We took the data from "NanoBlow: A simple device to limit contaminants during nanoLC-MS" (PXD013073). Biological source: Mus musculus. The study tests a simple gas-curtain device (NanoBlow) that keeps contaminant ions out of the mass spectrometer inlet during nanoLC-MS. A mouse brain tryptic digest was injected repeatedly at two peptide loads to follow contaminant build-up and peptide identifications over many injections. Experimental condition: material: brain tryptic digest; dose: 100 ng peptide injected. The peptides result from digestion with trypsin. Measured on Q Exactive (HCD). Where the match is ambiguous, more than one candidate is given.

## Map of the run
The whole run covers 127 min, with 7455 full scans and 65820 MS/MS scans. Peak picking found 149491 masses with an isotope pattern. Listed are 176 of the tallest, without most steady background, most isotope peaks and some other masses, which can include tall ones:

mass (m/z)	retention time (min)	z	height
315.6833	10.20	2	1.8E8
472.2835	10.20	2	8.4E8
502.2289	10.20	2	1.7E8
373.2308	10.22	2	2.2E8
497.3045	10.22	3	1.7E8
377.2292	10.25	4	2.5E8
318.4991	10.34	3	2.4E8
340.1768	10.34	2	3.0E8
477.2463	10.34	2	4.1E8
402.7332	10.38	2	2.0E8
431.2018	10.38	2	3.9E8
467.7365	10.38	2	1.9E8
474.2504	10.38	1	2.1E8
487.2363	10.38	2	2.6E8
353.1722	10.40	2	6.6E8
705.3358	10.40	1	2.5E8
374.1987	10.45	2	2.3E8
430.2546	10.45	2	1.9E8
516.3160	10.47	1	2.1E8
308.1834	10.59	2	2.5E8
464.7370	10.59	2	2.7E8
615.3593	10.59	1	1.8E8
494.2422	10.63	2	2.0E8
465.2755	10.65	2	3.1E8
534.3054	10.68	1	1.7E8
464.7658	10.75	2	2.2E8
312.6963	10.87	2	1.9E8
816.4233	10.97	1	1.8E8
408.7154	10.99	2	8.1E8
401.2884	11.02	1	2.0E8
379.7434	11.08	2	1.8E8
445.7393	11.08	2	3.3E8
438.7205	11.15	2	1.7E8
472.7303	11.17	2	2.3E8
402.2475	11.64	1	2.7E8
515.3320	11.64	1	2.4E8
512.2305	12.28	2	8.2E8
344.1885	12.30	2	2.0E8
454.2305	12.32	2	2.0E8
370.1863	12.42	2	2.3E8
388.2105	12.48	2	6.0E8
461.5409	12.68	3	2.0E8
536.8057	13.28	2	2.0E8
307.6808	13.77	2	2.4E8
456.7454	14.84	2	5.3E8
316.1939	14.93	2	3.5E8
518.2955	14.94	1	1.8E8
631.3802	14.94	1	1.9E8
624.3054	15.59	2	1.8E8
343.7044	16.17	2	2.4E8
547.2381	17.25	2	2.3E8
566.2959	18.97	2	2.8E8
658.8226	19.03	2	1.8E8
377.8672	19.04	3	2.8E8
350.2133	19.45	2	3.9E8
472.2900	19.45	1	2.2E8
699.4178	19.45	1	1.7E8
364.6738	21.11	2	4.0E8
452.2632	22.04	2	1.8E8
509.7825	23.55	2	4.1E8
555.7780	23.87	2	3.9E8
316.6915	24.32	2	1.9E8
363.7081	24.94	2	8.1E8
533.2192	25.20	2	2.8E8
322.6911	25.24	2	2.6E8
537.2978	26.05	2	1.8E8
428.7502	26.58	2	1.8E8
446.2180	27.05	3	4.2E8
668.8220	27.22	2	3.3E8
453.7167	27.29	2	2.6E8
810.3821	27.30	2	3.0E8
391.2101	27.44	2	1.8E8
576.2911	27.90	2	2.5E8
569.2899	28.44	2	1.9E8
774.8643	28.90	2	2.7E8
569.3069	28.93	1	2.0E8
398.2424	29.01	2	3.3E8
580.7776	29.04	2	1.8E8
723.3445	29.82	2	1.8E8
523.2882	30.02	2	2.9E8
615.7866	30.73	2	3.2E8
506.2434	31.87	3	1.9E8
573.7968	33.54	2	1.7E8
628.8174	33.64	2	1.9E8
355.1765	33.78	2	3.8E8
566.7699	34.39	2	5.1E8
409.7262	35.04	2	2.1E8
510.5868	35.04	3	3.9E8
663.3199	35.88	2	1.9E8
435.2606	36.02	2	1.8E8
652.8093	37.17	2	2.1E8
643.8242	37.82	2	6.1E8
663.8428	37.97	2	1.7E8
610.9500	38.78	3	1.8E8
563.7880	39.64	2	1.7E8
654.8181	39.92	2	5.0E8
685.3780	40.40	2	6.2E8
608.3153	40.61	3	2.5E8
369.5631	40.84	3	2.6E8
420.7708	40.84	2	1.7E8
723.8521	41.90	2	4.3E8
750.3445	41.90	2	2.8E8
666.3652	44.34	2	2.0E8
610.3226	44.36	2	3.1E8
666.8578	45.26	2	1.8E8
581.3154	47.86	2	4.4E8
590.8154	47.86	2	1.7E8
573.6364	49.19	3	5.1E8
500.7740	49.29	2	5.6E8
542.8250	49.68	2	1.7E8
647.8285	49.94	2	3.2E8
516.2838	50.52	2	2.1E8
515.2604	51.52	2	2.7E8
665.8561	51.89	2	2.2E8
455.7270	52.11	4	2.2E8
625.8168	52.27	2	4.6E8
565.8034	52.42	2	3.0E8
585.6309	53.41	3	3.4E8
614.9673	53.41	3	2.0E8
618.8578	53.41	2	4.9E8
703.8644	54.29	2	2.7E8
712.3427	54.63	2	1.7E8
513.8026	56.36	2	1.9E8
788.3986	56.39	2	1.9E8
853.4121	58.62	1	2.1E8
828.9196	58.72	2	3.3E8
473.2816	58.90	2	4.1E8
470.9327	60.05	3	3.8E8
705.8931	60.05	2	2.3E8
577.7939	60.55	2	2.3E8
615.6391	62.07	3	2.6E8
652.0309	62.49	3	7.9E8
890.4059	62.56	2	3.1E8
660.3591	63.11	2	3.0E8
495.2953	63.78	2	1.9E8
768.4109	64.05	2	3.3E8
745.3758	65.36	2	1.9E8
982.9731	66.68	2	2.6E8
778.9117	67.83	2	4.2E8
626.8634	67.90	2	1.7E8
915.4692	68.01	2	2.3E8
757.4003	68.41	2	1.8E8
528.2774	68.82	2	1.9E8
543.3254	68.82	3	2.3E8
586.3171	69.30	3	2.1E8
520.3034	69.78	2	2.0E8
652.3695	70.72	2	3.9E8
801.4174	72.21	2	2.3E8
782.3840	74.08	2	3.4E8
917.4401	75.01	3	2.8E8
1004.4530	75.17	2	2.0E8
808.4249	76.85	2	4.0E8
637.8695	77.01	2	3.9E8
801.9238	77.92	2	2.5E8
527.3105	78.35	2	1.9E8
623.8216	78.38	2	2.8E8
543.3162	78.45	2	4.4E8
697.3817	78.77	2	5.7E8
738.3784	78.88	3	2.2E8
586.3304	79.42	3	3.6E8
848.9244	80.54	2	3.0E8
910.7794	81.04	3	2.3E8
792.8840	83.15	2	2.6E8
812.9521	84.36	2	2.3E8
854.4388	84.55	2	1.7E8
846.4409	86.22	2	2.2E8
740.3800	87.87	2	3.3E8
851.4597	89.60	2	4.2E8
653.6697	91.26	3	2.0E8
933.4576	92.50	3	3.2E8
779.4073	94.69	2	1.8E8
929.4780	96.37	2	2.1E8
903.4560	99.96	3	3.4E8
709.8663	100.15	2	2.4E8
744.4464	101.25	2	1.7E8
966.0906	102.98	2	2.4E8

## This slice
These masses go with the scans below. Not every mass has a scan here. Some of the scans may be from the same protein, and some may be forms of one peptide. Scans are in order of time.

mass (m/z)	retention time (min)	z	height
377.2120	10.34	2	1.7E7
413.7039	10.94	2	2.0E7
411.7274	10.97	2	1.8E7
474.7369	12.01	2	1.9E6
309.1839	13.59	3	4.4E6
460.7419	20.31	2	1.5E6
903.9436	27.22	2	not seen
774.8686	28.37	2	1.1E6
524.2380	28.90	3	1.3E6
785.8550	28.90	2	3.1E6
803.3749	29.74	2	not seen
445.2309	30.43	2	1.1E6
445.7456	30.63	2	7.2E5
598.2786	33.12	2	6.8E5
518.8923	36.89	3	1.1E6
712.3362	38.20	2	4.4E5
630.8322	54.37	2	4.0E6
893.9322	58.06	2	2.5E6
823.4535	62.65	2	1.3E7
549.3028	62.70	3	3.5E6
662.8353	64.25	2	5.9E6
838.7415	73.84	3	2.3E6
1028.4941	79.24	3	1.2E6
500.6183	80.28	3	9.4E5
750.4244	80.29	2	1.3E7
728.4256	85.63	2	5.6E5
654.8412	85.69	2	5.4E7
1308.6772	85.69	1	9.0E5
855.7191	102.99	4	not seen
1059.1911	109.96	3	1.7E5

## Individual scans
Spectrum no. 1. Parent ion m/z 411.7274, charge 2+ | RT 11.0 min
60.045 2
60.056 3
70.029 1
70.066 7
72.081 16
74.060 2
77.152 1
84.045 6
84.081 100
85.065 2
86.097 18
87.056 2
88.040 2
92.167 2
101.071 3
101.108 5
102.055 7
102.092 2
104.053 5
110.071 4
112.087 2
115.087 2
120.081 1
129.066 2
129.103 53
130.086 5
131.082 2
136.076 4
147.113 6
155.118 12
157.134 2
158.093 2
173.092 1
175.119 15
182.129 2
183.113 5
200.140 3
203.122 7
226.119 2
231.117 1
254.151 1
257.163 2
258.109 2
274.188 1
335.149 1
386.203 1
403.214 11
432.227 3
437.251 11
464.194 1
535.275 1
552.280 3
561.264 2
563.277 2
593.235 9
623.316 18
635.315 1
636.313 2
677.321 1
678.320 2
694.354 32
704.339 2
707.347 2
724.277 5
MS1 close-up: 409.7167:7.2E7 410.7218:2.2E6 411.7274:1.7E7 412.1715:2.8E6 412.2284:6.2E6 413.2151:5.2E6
Marked peaks: {"y1+": 175.119, "y2+": 274.188, "y3+": 437.251, "y4+": 552.280, "y5+": 623.316, "y6+": 694.354, "b2+": 200.140, "b4+": 386.203, "y1-NH3+": 158.093, "y2-NH3+": 257.163, "y6-NH3+": 677.321, "b2-H2O+": 182.129, "b2-NH3+": 183.113, "b3-NH3+": 254.151, "a1+": 101.108, "precursor-NH3++": 403.214, "AAD internal": 258.109, "V immonium": 72.081, "K-NH3 immonium": 84.081, "D immonium": 88.040, "R-NH3 immonium": 112.087, "Y immonium": 136.076}
Call: KAADYVR
Posterior probability: 99%
Next best: -
From: Mitochondrial pyruvate carrier 1 (Mpc1, P63030)

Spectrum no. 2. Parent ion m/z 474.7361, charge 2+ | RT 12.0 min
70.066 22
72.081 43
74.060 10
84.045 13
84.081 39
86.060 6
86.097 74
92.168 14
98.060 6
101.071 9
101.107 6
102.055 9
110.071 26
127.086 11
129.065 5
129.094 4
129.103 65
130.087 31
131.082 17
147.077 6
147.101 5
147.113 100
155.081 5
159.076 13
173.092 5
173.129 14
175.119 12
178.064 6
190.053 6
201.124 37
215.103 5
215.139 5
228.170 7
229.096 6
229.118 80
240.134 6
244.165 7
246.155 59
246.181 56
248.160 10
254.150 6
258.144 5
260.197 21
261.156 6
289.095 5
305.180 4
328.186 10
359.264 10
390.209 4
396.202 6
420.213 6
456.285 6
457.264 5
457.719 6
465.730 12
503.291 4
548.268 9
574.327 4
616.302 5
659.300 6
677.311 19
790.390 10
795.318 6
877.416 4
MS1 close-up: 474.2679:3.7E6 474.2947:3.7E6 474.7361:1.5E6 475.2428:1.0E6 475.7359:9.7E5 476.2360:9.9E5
Marked peaks: {"y1+": 147.113, "y3+": 305.180, "y4+": 420.213, "y5+": 548.268, "y6+": 677.311, "y7+": 790.390, "y8+": 877.416, "b2+": 159.076, "y1-H2O+": 129.103, "y1-NH3+": 130.087, "y2-NH3+": 201.124, "y6-H2O+": 659.300, "b3-H2O+": 254.150, "a2+": 131.082, "a3+": 244.165, "precursor-H2O++": 465.730, "E-H2O immonium": 84.045, "K-NH3 immonium": 84.081, "L/I immonium": 86.097, "Q immonium": 101.071, "K immonium": 101.107, "E immonium": 102.055}
Call: ASLEQDSAK
Posterior probability: 99%
Next best: -
From: Early endosome antigen 1 (Eea1, Q8BL66)

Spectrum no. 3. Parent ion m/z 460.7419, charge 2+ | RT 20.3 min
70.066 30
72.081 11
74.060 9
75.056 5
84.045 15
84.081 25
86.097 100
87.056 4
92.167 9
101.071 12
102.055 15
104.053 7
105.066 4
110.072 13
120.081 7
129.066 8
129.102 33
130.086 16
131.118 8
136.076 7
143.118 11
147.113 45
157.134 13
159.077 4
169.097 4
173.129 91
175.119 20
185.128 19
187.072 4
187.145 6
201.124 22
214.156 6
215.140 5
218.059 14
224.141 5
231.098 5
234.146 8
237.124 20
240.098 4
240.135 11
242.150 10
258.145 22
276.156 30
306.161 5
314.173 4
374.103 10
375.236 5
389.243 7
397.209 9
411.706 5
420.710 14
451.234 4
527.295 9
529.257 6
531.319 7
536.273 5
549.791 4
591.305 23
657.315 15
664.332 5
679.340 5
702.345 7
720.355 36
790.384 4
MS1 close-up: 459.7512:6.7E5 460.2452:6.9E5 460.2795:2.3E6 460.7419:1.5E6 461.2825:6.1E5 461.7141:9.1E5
Marked peaks: {"y1+": 175.119, "y3+": 375.236, "y5+": 591.305, "y6+": 720.355, "b2+": 201.124, "y6-H2O+": 702.345, "a2+": 173.129, "V immonium": 72.081, "T immonium": 74.060, "E-H2O immonium": 84.045, "L/I immonium": 86.097, "E immonium": 102.055}
Call: SIESETVR
Posterior probability: 95%
Next best: -
From: Mitochondrial import inner membrane translocase subunit TIM44 (Timm44, O35857)

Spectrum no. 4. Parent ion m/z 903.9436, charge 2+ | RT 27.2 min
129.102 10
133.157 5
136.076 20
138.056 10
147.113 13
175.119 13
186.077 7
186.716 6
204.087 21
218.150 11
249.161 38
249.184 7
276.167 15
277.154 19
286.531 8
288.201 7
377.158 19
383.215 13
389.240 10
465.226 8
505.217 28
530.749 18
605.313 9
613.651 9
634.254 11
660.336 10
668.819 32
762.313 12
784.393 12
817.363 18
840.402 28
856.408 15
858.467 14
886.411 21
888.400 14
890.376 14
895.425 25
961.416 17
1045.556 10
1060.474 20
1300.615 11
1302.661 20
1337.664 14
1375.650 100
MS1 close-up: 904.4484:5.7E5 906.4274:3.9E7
Marked peaks: {"y1+": 147.113, "y2+": 218.150, "y6+": 605.313, "y10+": 1045.556, "y12+": 1302.661, "y14++": 784.393, "b3+": 377.158, "b4+": 505.217, "b5+": 634.254, "b6+": 762.313, "b7+": 890.376, "b8+": 961.416, "y1-H2O+": 129.102, "precursor-NH3++": 895.425}
Call: [Gln->pyro-Glu]-QQHQEQQALQQSATAK
Posterior probability: 99%
Next best: -
From: Early endosome antigen 1 (Eea1, Q8BL66)

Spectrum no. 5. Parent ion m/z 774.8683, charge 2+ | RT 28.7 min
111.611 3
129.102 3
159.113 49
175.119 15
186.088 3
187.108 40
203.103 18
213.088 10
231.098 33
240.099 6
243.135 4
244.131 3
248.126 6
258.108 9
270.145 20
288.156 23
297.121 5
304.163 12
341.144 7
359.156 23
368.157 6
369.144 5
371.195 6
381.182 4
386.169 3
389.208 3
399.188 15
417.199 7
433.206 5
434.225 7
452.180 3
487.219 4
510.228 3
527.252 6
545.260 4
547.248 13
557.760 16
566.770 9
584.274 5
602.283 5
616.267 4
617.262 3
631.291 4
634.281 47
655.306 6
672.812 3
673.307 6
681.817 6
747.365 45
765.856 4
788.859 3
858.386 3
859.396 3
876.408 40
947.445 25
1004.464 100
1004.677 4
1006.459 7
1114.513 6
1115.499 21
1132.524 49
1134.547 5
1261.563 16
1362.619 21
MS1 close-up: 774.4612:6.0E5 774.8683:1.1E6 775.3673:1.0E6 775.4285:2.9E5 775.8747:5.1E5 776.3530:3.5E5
Marked peaks: {"y1+": 175.119, "y2+": 304.163, "y3+": 433.206, "y4+": 547.248, "y5+": 634.281, "y6+": 747.365, "y7+": 876.408, "y8+": 947.445, "y9+": 1004.464, "y10+": 1132.524, "y10++": 566.770, "y11+": 1261.563, "y11++": 631.291, "y12+": 1362.619, "y12++": 681.817, "b2+": 187.108, "b3+": 288.156, "b4+": 417.199, "b5+": 545.260, "b6+": 602.283, "y5-H2O+": 616.267, "y10-H2O+": 1114.513, "y10-NH3+": 1115.499, "y10-H2O++": 557.760, "y12-H2O++": 672.812, "b3-H2O+": 270.145, "b4-H2O+": 399.188, "b5-H2O+": 527.252, "b6-H2O+": 584.274, "b7-H2O+": 655.306, "a2+": 159.113, "precursor-H2O++": 765.856, "QG internal": 186.088, "TE-CO internal": 203.103, "TE-H2O internal": 213.088, "TE internal": 231.098, "EQ-H2O internal": 240.099, "EL internal": 243.135, "EQ internal": 258.108, "TEQ-H2O internal": 341.144, "TEQ internal": 359.156, "GAEL internal": 371.195, "EQGA internal": 386.169}
Call: SVTEQGAELSNEER
Posterior probability: 99%
Next best: -
From: 14-3-3 protein zeta/delta (Ywhaz, P63101)

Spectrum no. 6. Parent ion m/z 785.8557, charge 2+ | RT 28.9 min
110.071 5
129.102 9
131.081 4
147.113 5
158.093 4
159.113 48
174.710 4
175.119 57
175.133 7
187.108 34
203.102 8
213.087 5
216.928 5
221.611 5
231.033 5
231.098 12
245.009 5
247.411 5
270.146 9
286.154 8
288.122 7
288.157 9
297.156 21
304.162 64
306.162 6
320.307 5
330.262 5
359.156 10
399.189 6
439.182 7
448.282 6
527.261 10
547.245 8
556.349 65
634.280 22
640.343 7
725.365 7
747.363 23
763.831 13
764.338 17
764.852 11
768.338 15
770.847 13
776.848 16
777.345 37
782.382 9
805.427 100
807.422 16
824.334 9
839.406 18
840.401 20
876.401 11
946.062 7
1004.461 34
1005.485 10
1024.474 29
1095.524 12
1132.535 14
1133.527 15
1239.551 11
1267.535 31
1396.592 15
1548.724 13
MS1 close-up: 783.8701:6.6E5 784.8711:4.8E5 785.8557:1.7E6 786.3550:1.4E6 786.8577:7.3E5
Relative to scan 5, this peptide measures about 21.97 Da heavier. Shared peaks include scan 5's y1+, y2+, y4+, y5+, y6+, y7+, y9+ and y10+. Moved by the same mass: that scan's b4+ to 439.182.
Marked peaks: {"y1+": 175.119, "y2+": 304.162, "y4+": 547.245, "y5+": 634.280, "y6+": 747.363, "y7+": 876.401, "y9+": 1004.461, "y10+": 1132.535, "b2+": 187.108, "b3+": 288.157, "b4+": 439.182, "b8+": 824.334, "b10+": 1024.474, "b12+": 1267.535, "b13+": 1396.592, "y1-NH3+": 158.093, "y2-H2O+": 286.154, "b3-H2O+": 270.146, "a2+": 159.113, "a12+": 1239.551, "precursor-H2O++": 776.848, "precursor-NH3++": 777.345}
Call: SVTEQGAELSNEER and a sodium ion in place of a proton (+21.982 Da), position not fixed by the fragments
Posterior probability: 90%
Next best: -
From: 14-3-3 protein zeta/delta (Ywhaz, P63101)

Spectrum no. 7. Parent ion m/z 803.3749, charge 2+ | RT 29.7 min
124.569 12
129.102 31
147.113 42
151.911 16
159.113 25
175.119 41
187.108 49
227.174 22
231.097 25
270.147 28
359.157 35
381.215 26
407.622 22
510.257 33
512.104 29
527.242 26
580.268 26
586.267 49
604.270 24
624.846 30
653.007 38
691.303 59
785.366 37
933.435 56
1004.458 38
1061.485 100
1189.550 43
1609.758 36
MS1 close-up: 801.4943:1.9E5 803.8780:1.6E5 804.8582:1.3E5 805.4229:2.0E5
Marked peaks: {"y1+": 175.119, "y4+": 604.270, "y5+": 691.303, "y7+": 933.435, "y8+": 1004.458, "y9+": 1061.485, "y10+": 1189.550, "b2+": 187.108, "b3-H2O+": 270.147, "b5-H2O+": 527.242, "a2+": 159.113, "TE internal": 231.097, "TEQ internal": 359.157}
Call: SVTEQGAELSNE[Carbamidomethyl]ER
Posterior probability: 35%
Next best: SVTEQGAELSNEE[Carbamidomethyl]R, 35%
The doubt is over which residue is modified.
From: 14-3-3 protein zeta/delta (Ywhaz, P63101), if the peptide is right

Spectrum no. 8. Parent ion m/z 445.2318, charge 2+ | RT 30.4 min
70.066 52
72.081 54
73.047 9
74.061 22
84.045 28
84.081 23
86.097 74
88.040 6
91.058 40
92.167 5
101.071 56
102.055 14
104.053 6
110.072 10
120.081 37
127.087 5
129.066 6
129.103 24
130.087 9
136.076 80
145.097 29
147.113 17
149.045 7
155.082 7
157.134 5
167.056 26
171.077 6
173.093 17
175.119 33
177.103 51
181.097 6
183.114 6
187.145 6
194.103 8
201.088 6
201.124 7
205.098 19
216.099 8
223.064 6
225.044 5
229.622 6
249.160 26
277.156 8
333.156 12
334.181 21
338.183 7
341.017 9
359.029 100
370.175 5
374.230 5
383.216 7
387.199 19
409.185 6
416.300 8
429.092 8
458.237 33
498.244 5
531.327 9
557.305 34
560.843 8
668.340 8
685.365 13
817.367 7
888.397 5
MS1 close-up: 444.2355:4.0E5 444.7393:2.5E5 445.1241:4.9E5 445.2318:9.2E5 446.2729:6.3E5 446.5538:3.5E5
Marked peaks: {"y1+": 175.119, "y3+": 387.199, "y4+": 458.237, "y4++": 229.622, "y5+": 557.305, "y6+": 685.365, "b2+": 205.098, "b3+": 333.156, "y3-NH3+": 370.175, "y6-NH3+": 668.340, "y6-H2O++": 334.181, "a2+": 177.103, "P immonium": 70.066, "V immonium": 72.081, "Q-NH3 immonium": 84.045, "D immonium": 88.040, "Q immonium": 101.071, "F immonium": 120.081}
Call: GFQVAPDR
Posterior probability: 98%
Next best: -
From: Cytoplasmic aconitate hydratase (Aco1, P28271)

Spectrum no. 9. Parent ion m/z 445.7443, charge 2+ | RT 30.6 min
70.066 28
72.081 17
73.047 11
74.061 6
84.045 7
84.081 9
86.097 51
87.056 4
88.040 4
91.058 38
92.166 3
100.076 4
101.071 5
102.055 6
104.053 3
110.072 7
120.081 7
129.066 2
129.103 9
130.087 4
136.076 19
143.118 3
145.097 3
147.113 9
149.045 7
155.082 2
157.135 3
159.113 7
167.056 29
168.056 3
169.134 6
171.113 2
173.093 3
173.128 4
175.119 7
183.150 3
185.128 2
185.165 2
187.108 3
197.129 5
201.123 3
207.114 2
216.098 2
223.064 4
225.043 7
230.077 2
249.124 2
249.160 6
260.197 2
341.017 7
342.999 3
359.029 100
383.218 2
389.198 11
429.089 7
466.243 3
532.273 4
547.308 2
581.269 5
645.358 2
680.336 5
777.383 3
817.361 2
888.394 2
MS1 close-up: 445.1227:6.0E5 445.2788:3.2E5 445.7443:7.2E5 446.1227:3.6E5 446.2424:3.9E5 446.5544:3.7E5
Marked peaks: {"y1+": 175.119, "y3+": 466.243, "y4+": 581.269, "y5+": 680.336, "y6+": 777.383, "y6++": 389.198, "a2+": 183.150, "P immonium": 70.066, "V immonium": 72.081, "Q-NH3 immonium": 84.045, "L/I immonium": 86.097, "D immonium": 88.040, "Q immonium": 101.071, "Y immonium": 136.076}
Call: LPVDQYR
Posterior probability: 98%
Next best: -
From: Triple QxxK/R motif-containing protein (Triqk, B2B9E1)

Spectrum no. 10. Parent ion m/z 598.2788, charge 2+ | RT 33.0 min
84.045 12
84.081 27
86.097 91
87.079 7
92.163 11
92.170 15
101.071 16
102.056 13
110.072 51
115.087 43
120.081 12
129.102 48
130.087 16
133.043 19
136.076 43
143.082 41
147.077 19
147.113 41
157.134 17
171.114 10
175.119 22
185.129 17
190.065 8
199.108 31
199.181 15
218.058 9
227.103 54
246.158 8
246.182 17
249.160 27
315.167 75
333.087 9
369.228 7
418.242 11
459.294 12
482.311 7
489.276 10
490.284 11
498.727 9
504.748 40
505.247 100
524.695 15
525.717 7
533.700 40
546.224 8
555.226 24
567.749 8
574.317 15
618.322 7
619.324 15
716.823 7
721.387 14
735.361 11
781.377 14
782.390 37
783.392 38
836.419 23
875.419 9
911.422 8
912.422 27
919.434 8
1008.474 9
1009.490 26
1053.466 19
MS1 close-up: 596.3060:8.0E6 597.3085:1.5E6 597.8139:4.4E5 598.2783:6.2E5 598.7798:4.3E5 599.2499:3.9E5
Marked peaks: {"y1+": 147.113, "y2+": 246.182, "y4+": 459.294, "y5+": 574.317, "y6+": 721.387, "y7+": 836.419, "y8++": 498.727, "y9+": 1053.466, "b2+": 143.082, "y1-H2O+": 129.102, "y1-NH3+": 130.087, "a2+": 115.087, "K-NH3 immonium": 84.081, "F immonium": 120.081, "C(cam) immonium": 133.043}
Call: AAGC[Carbamidomethyl]DFN[Deamidated]NVVK
Posterior probability: 95%
Next best: -
From: 2-iminobutanoate/2-iminopropanoate deaminase (Rida, P52760)

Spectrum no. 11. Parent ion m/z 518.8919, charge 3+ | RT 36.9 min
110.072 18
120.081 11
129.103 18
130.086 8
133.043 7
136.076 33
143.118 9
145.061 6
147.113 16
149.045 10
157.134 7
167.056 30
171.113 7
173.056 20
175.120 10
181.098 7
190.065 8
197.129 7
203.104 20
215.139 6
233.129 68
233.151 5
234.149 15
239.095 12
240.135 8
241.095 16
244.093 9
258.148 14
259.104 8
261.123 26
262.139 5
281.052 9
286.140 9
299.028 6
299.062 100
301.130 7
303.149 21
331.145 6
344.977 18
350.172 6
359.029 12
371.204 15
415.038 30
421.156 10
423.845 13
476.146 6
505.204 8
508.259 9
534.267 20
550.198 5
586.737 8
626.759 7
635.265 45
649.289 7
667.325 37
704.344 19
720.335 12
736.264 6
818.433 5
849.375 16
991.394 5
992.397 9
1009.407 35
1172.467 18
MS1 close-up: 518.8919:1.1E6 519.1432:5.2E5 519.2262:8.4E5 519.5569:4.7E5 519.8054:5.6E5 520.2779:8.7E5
Marked peaks: {"y1+": 147.113, "y3+": 371.204, "y4+": 534.267, "y5+": 649.289, "y6+": 720.335, "y7+": 849.375, "y8+": 1009.407, "y8++": 505.204, "y9+": 1172.467, "y9++": 586.737, "y10++": 635.265, "y10+++": 423.845, "b2+": 173.056, "b3+": 286.140, "y1-H2O+": 129.103, "y1-NH3+": 130.086, "y8-H2O+": 991.394, "a2+": 145.061, "a3+": 258.148, "PYC[Carbamidomethyl] internal": 421.156, "C[Carbamidomethyl]EAD internal": 476.146, "PYC[Carbamidomethyl]E internal": 550.198, "PYC[Carbamidomethyl]EAD internal": 736.264, "H immonium": 110.072, "C(cam) immonium": 133.043, "Y immonium": 136.076}
Call: DGLPYC[Carbamidomethyl]EADYHSK
Posterior probability: 99%
Next best: -
From: Actin-binding LIM protein 2 (Ablim2, Q8BL65)

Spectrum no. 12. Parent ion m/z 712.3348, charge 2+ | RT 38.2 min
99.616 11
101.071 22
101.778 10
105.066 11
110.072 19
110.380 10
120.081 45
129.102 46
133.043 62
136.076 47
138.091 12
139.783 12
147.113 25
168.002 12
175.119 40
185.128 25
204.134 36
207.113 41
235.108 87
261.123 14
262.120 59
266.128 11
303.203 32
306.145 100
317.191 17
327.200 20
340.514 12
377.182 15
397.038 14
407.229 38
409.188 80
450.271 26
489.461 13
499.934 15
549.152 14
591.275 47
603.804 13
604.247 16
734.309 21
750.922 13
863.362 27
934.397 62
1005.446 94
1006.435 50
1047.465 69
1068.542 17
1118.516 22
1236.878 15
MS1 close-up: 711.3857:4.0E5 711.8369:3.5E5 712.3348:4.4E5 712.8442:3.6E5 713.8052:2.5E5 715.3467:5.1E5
Marked peaks: {"y1+": 175.119, "y3+": 317.191, "y8+": 863.362, "y9+": 934.397, "y10+": 1005.446, "y11+": 1118.516, "b2+": 235.108, "b3+": 306.145, "a2+": 207.113, "AALA internal": 327.200, "C(cam) immonium": 133.043, "Y immonium": 136.076}
Call: YAALAAEDC[Carbamidomethyl]AAAAR
Posterior probability: 99%
Next best: -
From: F-box/LRR-repeat protein 17 (Fbxl17, Q9QZN1)

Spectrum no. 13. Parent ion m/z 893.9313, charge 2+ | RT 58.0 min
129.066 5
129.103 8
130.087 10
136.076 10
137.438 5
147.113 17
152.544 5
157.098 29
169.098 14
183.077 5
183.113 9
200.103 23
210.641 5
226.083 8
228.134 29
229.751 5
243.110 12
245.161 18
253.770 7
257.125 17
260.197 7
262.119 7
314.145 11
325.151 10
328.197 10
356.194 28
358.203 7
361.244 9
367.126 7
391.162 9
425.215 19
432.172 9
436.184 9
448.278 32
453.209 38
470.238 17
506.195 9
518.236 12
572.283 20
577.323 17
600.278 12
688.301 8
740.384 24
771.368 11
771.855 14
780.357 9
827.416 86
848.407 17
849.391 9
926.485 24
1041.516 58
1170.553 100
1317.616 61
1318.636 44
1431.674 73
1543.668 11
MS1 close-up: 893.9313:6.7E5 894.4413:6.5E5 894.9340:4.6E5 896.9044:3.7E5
Marked peaks: {"y1+": 147.113, "y2+": 260.197, "y3+": 361.244, "y4+": 448.278, "y5+": 577.323, "y6+": 740.384, "y7+": 827.416, "y8+": 926.485, "y9+": 1041.516, "y10+": 1170.553, "y11+": 1317.616, "y12+": 1431.674, "b2+": 157.098, "b3+": 228.134, "b4+": 356.194, "b5+": 470.238, "y1-NH3+": 130.087, "y13-H2O++": 771.368, "y13-NH3++": 771.855, "b5-NH3+": 453.209, "b6-NH3+": 600.278, "a2+": 129.103, "a4+": 328.197, "GA internal": 129.066, "AQ internal": 200.103, "QN internal": 243.110, "GAQ internal": 257.125, "NF internal": 262.119, "AQN internal": 314.145, "NFE internal": 391.162, "Y immonium": 136.076}
Call: VGAQNFEDVSYESTLK
Posterior probability: 99%
Next best: -
From: Thimet oligopeptidase (Thop1, Q8C1A5)

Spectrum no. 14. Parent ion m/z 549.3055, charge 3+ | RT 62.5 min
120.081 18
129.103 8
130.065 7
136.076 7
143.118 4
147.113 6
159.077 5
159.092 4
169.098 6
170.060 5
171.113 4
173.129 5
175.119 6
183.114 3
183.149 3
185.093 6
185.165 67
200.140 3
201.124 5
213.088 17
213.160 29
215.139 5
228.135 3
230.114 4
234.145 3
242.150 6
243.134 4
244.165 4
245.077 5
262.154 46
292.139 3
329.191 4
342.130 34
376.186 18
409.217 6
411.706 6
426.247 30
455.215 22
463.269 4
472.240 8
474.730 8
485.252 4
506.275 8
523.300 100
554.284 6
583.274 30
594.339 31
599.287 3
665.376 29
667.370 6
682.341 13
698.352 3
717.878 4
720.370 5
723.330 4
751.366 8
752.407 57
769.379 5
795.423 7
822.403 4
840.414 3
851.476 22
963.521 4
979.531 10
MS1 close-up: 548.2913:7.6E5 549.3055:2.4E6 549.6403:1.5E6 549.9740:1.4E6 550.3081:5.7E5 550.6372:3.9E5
Marked peaks: {"y1+": 175.119, "y3+": 329.191, "y4+": 426.247, "y5+": 523.300, "y5++": 262.154, "y6+": 594.339, "y7+": 665.376, "y8+": 752.407, "y9+": 851.476, "y10+": 979.531, "b2+": 213.160, "b5+": 554.284, "b6+": 667.370, "b7+": 795.423, "y4-NH3+": 409.217, "y5-NH3+": 506.275, "b9-H2O+": 963.521, "a2+": 185.165, "SA internal": 159.077, "AP internal": 169.098, "PD-CO internal": 185.093, "QV-CO internal": 200.140, "PD internal": 213.088, "EL-CO internal": 215.139, "QV internal": 228.135, "SAA internal": 230.114, "LQ internal": 242.150, "EL internal": 243.134, "DE internal": 245.077, "PDE internal": 342.130, "LPDE internal": 455.215, "PDELQ internal": 583.274, "PDELQV internal": 682.341}
Call: VLPDELQVSAAPPGPR
Posterior probability: 99%
Next best: -
From: Immunoglobulin superfamily member 8 (Igsf8, Q8R366)

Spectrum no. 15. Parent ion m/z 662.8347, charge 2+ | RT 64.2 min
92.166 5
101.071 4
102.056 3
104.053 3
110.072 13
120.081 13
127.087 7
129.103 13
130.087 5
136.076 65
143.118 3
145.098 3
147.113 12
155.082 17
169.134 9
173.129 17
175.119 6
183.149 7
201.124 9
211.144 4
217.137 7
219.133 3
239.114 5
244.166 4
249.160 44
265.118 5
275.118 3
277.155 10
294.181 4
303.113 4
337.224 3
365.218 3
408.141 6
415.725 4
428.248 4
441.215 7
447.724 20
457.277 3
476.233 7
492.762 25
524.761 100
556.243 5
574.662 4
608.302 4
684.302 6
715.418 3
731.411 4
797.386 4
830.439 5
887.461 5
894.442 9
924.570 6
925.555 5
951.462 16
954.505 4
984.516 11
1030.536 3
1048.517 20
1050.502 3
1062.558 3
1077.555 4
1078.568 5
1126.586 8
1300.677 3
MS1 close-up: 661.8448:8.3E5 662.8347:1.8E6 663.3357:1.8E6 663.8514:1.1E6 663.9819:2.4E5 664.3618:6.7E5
Marked peaks: {"y1+": 147.113, "y2+": 294.181, "y3+": 441.215, "y4+": 556.243, "y5+": 684.302, "y6+": 797.386, "y7+": 894.442, "y7++": 447.724, "y8+": 951.462, "y8++": 476.233, "y9+": 1048.517, "y9++": 524.761, "b2+": 277.155, "y1-H2O+": 129.103, "y1-NH3+": 130.087, "y7-CH4SO+": 830.439, "y7-CH4SO++": 415.725, "y8-CH4SO+": 887.461, "y9-CH4SO+": 984.516, "y9-CH4SO++": 492.762, "a2+": 249.160, "PG-CO internal": 127.087, "PG internal": 155.082, "LP-CO internal": 183.149, "LP internal": 211.144, "LPGP internal": 365.218, "PGPLQD internal": 608.302, "Q immonium": 101.071, "M immonium": 104.053, "F immonium": 120.081, "Y immonium": 136.076}
Call: YLPGPLQDM[Oxidation]FK
Posterior probability: 99%
Next best: -
From: Complexin-2 (Cplx2, P84086) (or a close relative)

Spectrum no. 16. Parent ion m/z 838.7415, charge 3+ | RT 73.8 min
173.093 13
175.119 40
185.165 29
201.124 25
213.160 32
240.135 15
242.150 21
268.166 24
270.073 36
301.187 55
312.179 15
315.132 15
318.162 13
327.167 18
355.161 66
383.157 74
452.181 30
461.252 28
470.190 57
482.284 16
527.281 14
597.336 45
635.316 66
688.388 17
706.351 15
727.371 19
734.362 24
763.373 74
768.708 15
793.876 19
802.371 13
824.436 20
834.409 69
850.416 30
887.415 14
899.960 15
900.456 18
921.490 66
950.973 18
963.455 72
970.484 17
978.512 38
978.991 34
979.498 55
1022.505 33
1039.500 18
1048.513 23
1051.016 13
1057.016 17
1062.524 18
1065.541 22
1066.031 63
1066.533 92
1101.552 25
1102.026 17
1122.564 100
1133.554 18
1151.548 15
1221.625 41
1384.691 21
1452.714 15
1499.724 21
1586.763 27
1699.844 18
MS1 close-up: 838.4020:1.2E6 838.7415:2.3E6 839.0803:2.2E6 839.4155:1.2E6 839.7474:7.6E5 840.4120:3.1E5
Marked peaks: {"y1+": 175.119, "y5+": 635.316, "y5++": 318.162, "y6+": 706.351, "y7+": 763.373, "y8+": 834.409, "y9+": 963.455, "y10+": 1062.524, "y11+": 1133.554, "y15++": 802.371, "y17++": 887.415, "y20++": 1051.016, "b2+": 173.093, "b14+": 1452.714, "b3-H2O+": 268.166}
Call: ATLQEVVGLHSDMAVEAGAPYAER
Posterior probability: 90%
Next best: -
From: a variant or close relative of Immunoglobulin superfamily member 8 (Igsf8, Q8R366)

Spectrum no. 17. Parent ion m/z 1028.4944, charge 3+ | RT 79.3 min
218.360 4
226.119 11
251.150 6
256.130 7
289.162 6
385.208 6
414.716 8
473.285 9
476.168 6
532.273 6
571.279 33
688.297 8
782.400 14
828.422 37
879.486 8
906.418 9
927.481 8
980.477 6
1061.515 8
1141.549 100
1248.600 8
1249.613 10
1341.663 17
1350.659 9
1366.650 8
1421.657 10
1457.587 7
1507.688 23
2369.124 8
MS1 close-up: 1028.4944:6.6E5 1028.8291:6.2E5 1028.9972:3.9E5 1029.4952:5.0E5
Marked peaks: {"y2+": 289.162, "y4+": 473.285, "y7++": 414.716, "y10+": 1141.549, "y10++": 571.279, "y12+": 1341.663, "b8+": 828.422, "b9+": 927.481, "b3-H2O+": 256.130, "PQ internal": 226.119, "SLPS internal": 385.208}
Call: ATTPQLTDVSEDLDQQSLPSEPEEALNR
Posterior probability: 90%
Next best: -
From: Reticulophagy regulator 2 (Retreg2, Q6NS82)

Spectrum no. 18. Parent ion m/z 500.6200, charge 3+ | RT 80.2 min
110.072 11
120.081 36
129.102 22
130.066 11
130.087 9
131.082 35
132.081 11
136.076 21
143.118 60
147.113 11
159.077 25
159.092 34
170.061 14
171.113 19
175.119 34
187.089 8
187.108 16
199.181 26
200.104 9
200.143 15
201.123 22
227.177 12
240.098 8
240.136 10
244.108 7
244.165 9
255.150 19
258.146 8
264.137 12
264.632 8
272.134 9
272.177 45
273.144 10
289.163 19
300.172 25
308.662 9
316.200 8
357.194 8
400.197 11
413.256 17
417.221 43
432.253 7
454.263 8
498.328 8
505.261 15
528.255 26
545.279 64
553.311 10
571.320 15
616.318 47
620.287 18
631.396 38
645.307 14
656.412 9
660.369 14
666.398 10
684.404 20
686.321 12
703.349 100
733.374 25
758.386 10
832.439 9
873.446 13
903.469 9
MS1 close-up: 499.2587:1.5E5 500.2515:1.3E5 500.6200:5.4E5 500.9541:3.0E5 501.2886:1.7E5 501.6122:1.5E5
Marked peaks: {"y1+": 175.119, "y2+": 289.163, "y3+": 417.221, "y4+": 545.279, "y4++": 273.144, "y5+": 616.318, "y5++": 308.662, "y6+": 703.349, "b2+": 300.172, "b3+": 413.256, "b6+": 684.404, "y2-NH3+": 272.134, "y3-NH3+": 400.197, "y4-NH3+": 528.255, "y4-NH3++": 264.632, "y6-NH3+": 686.321, "b6-H2O+": 666.398, "a2+": 272.177, "a6+": 656.412, "TG-CO internal": 131.082, "GI-CO internal": 143.118, "TG internal": 159.077, "GI internal": 171.113, "LL-CO internal": 199.181, "AQ internal": 200.104, "IS internal": 201.123, "LL internal": 227.177, "GIS-H2O internal": 240.136, "GIS internal": 258.146, "W immonium": 159.092}
Call: WLLLTGISAQQNR
Posterior probability: 99%
Next best: -
From: Clathrin heavy chain 1 (Cltc, Q68FD5)

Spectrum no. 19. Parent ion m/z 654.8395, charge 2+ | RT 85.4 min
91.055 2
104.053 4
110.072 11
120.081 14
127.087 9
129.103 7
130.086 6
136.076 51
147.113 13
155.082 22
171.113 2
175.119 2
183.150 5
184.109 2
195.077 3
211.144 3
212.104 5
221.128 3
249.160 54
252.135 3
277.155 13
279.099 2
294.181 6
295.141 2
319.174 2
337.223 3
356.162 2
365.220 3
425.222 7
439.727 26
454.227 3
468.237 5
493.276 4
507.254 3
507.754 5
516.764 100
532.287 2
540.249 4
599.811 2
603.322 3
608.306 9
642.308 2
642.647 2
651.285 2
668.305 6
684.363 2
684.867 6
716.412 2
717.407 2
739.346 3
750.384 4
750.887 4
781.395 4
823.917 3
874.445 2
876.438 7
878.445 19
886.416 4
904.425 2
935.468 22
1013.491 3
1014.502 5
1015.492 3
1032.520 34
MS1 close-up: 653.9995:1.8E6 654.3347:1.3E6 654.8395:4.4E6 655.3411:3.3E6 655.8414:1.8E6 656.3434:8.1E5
Compared with scan 15, this peptide measures about 15.99 Da lighter. The peaks in common include scan 15's b2+, y1+ and y2+. Moved by the same mass: scan 15's y3+ to 425.222, y4+ to 540.249, y5+ to 668.305, y6+ to 781.395, y7+ to 878.445.
Marked peaks: {"y1+": 147.113, "y2+": 294.181, "y3+": 425.222, "y4+": 540.249, "y5+": 668.305, "y6+": 781.395, "y7+": 878.445, "y7++": 439.727, "y8+": 935.468, "y8++": 468.237, "y9+": 1032.520, "y9++": 516.764, "b2+": 277.155, "b9+": 1015.492, "y1-H2O+": 129.103, "y1-NH3+": 130.086, "y5-NH3+": 651.285, "y9-H2O+": 1014.502, "y9-H2O++": 507.754, "a2+": 249.160, "PG-CO internal": 127.087, "PG internal": 155.082, "LP-CO internal": 183.150, "LP internal": 211.144, "PGP internal": 252.135, "LPGP internal": 365.220, "PLQD internal": 454.227, "PGPLQ internal": 493.276, "PGPLQD internal": 608.306, "M immonium": 104.053, "F immonium": 120.081, "Y immonium": 136.076}
Call: YLPGPLQDMFK
Posterior probability: 99%
Next best: -
From: Complexin-2 (Cplx2, P84086) (or a close relative)

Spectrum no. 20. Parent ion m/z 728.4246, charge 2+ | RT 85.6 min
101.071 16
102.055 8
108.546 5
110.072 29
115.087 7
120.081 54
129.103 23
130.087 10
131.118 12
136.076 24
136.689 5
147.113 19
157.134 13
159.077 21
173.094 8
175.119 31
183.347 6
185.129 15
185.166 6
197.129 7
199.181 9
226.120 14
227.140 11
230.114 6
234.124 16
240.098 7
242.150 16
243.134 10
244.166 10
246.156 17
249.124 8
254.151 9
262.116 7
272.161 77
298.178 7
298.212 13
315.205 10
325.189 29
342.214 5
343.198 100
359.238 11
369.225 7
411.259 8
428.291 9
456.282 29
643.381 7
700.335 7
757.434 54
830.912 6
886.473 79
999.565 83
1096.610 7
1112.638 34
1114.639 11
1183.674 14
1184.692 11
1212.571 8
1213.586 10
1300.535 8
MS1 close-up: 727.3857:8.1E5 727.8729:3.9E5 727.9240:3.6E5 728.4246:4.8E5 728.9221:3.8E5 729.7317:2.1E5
Marked peaks: {"y1+": 175.119, "y8+": 999.565, "y9+": 1112.638, "b2+": 159.077, "b3+": 230.114, "b4+": 343.198, "b5+": 456.282, "b4-H2O+": 325.189, "a4+": 315.205, "a5+": 428.291, "GAI internal": 242.150, "AII internal": 298.212, "E immonium": 102.055}
Call: TGAIIPELRSELR isolated at M+1
Posterior probability: 65%
Next best: -
From: 5'-nucleotidase domain-containing protein 3 (Nt5dc3, Q3UHB1), if the peptide is right

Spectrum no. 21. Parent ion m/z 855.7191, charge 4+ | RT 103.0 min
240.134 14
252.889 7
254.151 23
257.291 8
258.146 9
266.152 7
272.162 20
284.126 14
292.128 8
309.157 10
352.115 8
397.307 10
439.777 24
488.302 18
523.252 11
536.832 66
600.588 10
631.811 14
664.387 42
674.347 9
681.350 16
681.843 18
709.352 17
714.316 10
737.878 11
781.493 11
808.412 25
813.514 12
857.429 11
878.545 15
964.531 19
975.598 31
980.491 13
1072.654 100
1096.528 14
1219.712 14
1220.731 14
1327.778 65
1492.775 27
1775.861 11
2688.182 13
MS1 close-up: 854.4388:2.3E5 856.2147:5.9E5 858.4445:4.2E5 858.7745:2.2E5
Marked peaks: {"y7+": 781.493, "y8+": 878.545, "y8++": 439.777, "y9+": 975.598, "y9++": 488.302, "y10+": 1072.654, "y10++": 536.832, "y11+": 1219.712, "y19++": 964.531, "b13+": 1096.528, "b17+": 1492.775, "b15-H2O++": 631.811, "b16-H2O++": 681.350, "b17-H2O++": 737.878, "PAA internal": 240.134, "LSA-H2O internal": 254.151, "ASV internal": 258.146, "LSA internal": 272.162, "PGE internal": 284.126, "PGEPAA internal": 523.252}
Call: SLSALHSAGGSAGPSVLPGEPAASVFPPPPVPLLSR
Posterior probability: 60%
Next best: -
From: Neuronal pentraxin receptor (Nptxr, Q99J85), if the peptide is right

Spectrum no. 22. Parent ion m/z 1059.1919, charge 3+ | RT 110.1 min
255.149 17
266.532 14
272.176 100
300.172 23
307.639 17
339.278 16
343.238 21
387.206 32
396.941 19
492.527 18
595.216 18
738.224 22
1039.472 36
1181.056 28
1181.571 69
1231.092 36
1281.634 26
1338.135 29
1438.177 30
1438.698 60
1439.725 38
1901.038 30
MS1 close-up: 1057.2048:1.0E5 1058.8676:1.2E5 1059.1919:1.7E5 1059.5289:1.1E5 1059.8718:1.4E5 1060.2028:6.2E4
Marked peaks: {"y3+": 343.238, "y21++": 1181.571, "y22++": 1231.092, "y23++": 1281.634, "y26++": 1438.698, "b2+": 300.172, "b3+": 387.206, "a2+": 272.176}
Call: WISLNTVALVTDN[Deamidated]AVYHWSMEGESQPVK
Posterior probability: 25%
Next best: WISLNTVALVTDNAVYHWSMEGESQ[Deamidated]PVK, 10%
The doubt is over which residue is modified.
From: Clathrin heavy chain 1 (Cltc, Q68FD5), if the peptide is right

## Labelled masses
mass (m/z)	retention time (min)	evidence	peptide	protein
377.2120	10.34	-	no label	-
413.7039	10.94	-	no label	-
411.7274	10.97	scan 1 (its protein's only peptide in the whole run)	KAADYVR	Mpc1 (rests on one peptide)
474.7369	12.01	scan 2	ASLEQDSAK	Eea1
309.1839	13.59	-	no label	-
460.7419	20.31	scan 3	SIESETVR	Timm44
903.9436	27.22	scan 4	[Gln->pyro-Glu]-QQHQEQQALQQSATAK	Eea1
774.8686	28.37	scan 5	SVTEQGAELSNEER	Ywhaz
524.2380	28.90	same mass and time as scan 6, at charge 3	SVTEQGAELSNEER, carrying a sodium ion in place of a proton (+21.982 Da) at an undetermined site	Ywhaz
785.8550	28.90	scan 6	SVTEQGAELSNEER with a sodium ion in place of a proton (+21.982 Da); the site is not settled	Ywhaz
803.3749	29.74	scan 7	SVTEQGAELSNE[Carbamidomethyl]ER (only a guess)	Ywhaz, if the peptide is right
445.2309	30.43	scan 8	GFQVAPDR	Aco1
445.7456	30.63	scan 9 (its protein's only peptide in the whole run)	LPVDQYR	Triqk (rests on one peptide)
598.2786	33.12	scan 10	AAGC[Carbamidomethyl]DFN[Deamidated]NVVK	Rida
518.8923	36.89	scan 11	DGLPYC[Carbamidomethyl]EADYHSK	Ablim2
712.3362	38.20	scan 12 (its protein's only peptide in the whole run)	YAALAAEDC[Carbamidomethyl]AAAAR	Fbxl17 (rests on one peptide)
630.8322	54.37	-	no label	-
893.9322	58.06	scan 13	VGAQNFEDVSYESTLK	Thop1
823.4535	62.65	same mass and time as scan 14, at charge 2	VLPDELQVSAAPPGPR	Igsf8
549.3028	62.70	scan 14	VLPDELQVSAAPPGPR	Igsf8
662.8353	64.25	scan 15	YLPGPLQDM[Oxidation]FK	Cplx2 (or a close relative)
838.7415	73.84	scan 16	ATLQEVVGLHSDMAVEAGAPYAER	a variant or close relative of Igsf8
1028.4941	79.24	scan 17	ATTPQLTDVSEDLDQQSLPSEPEEALNR	Retreg2
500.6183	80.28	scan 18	WLLLTGISAQQNR	Cltc
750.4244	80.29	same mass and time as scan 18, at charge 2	WLLLTGISAQQNR	Cltc
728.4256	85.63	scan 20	TGAIIPELRSELR isolated at M+1 (uncertain)	Nt5dc3, if the peptide is right
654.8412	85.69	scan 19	YLPGPLQDMFK	Cplx2 (or a close relative)
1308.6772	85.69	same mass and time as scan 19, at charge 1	YLPGPLQDMFK	Cplx2 (or a close relative)
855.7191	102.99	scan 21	SLSALHSAGGSAGPSVLPGEPAASVFPPPPVPLLSR (uncertain)	Nptxr, if the peptide is right
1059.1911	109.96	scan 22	WISLNTVALVTDN[Deamidated]AVYHWSMEGESQPVK (only a guess)	Cltc, if the peptide is right

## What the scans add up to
- Scans 2 and 4: 2 peptides of Early endosome antigen 1 (Eea1, Q8BL66). These scans cover residues 488-503 and 1085-1093 of its 1411 residues.
- Scans 14 and 16: 2 peptides of Immunoglobulin superfamily member 8 (Igsf8, Q8R366) or of its close relatives.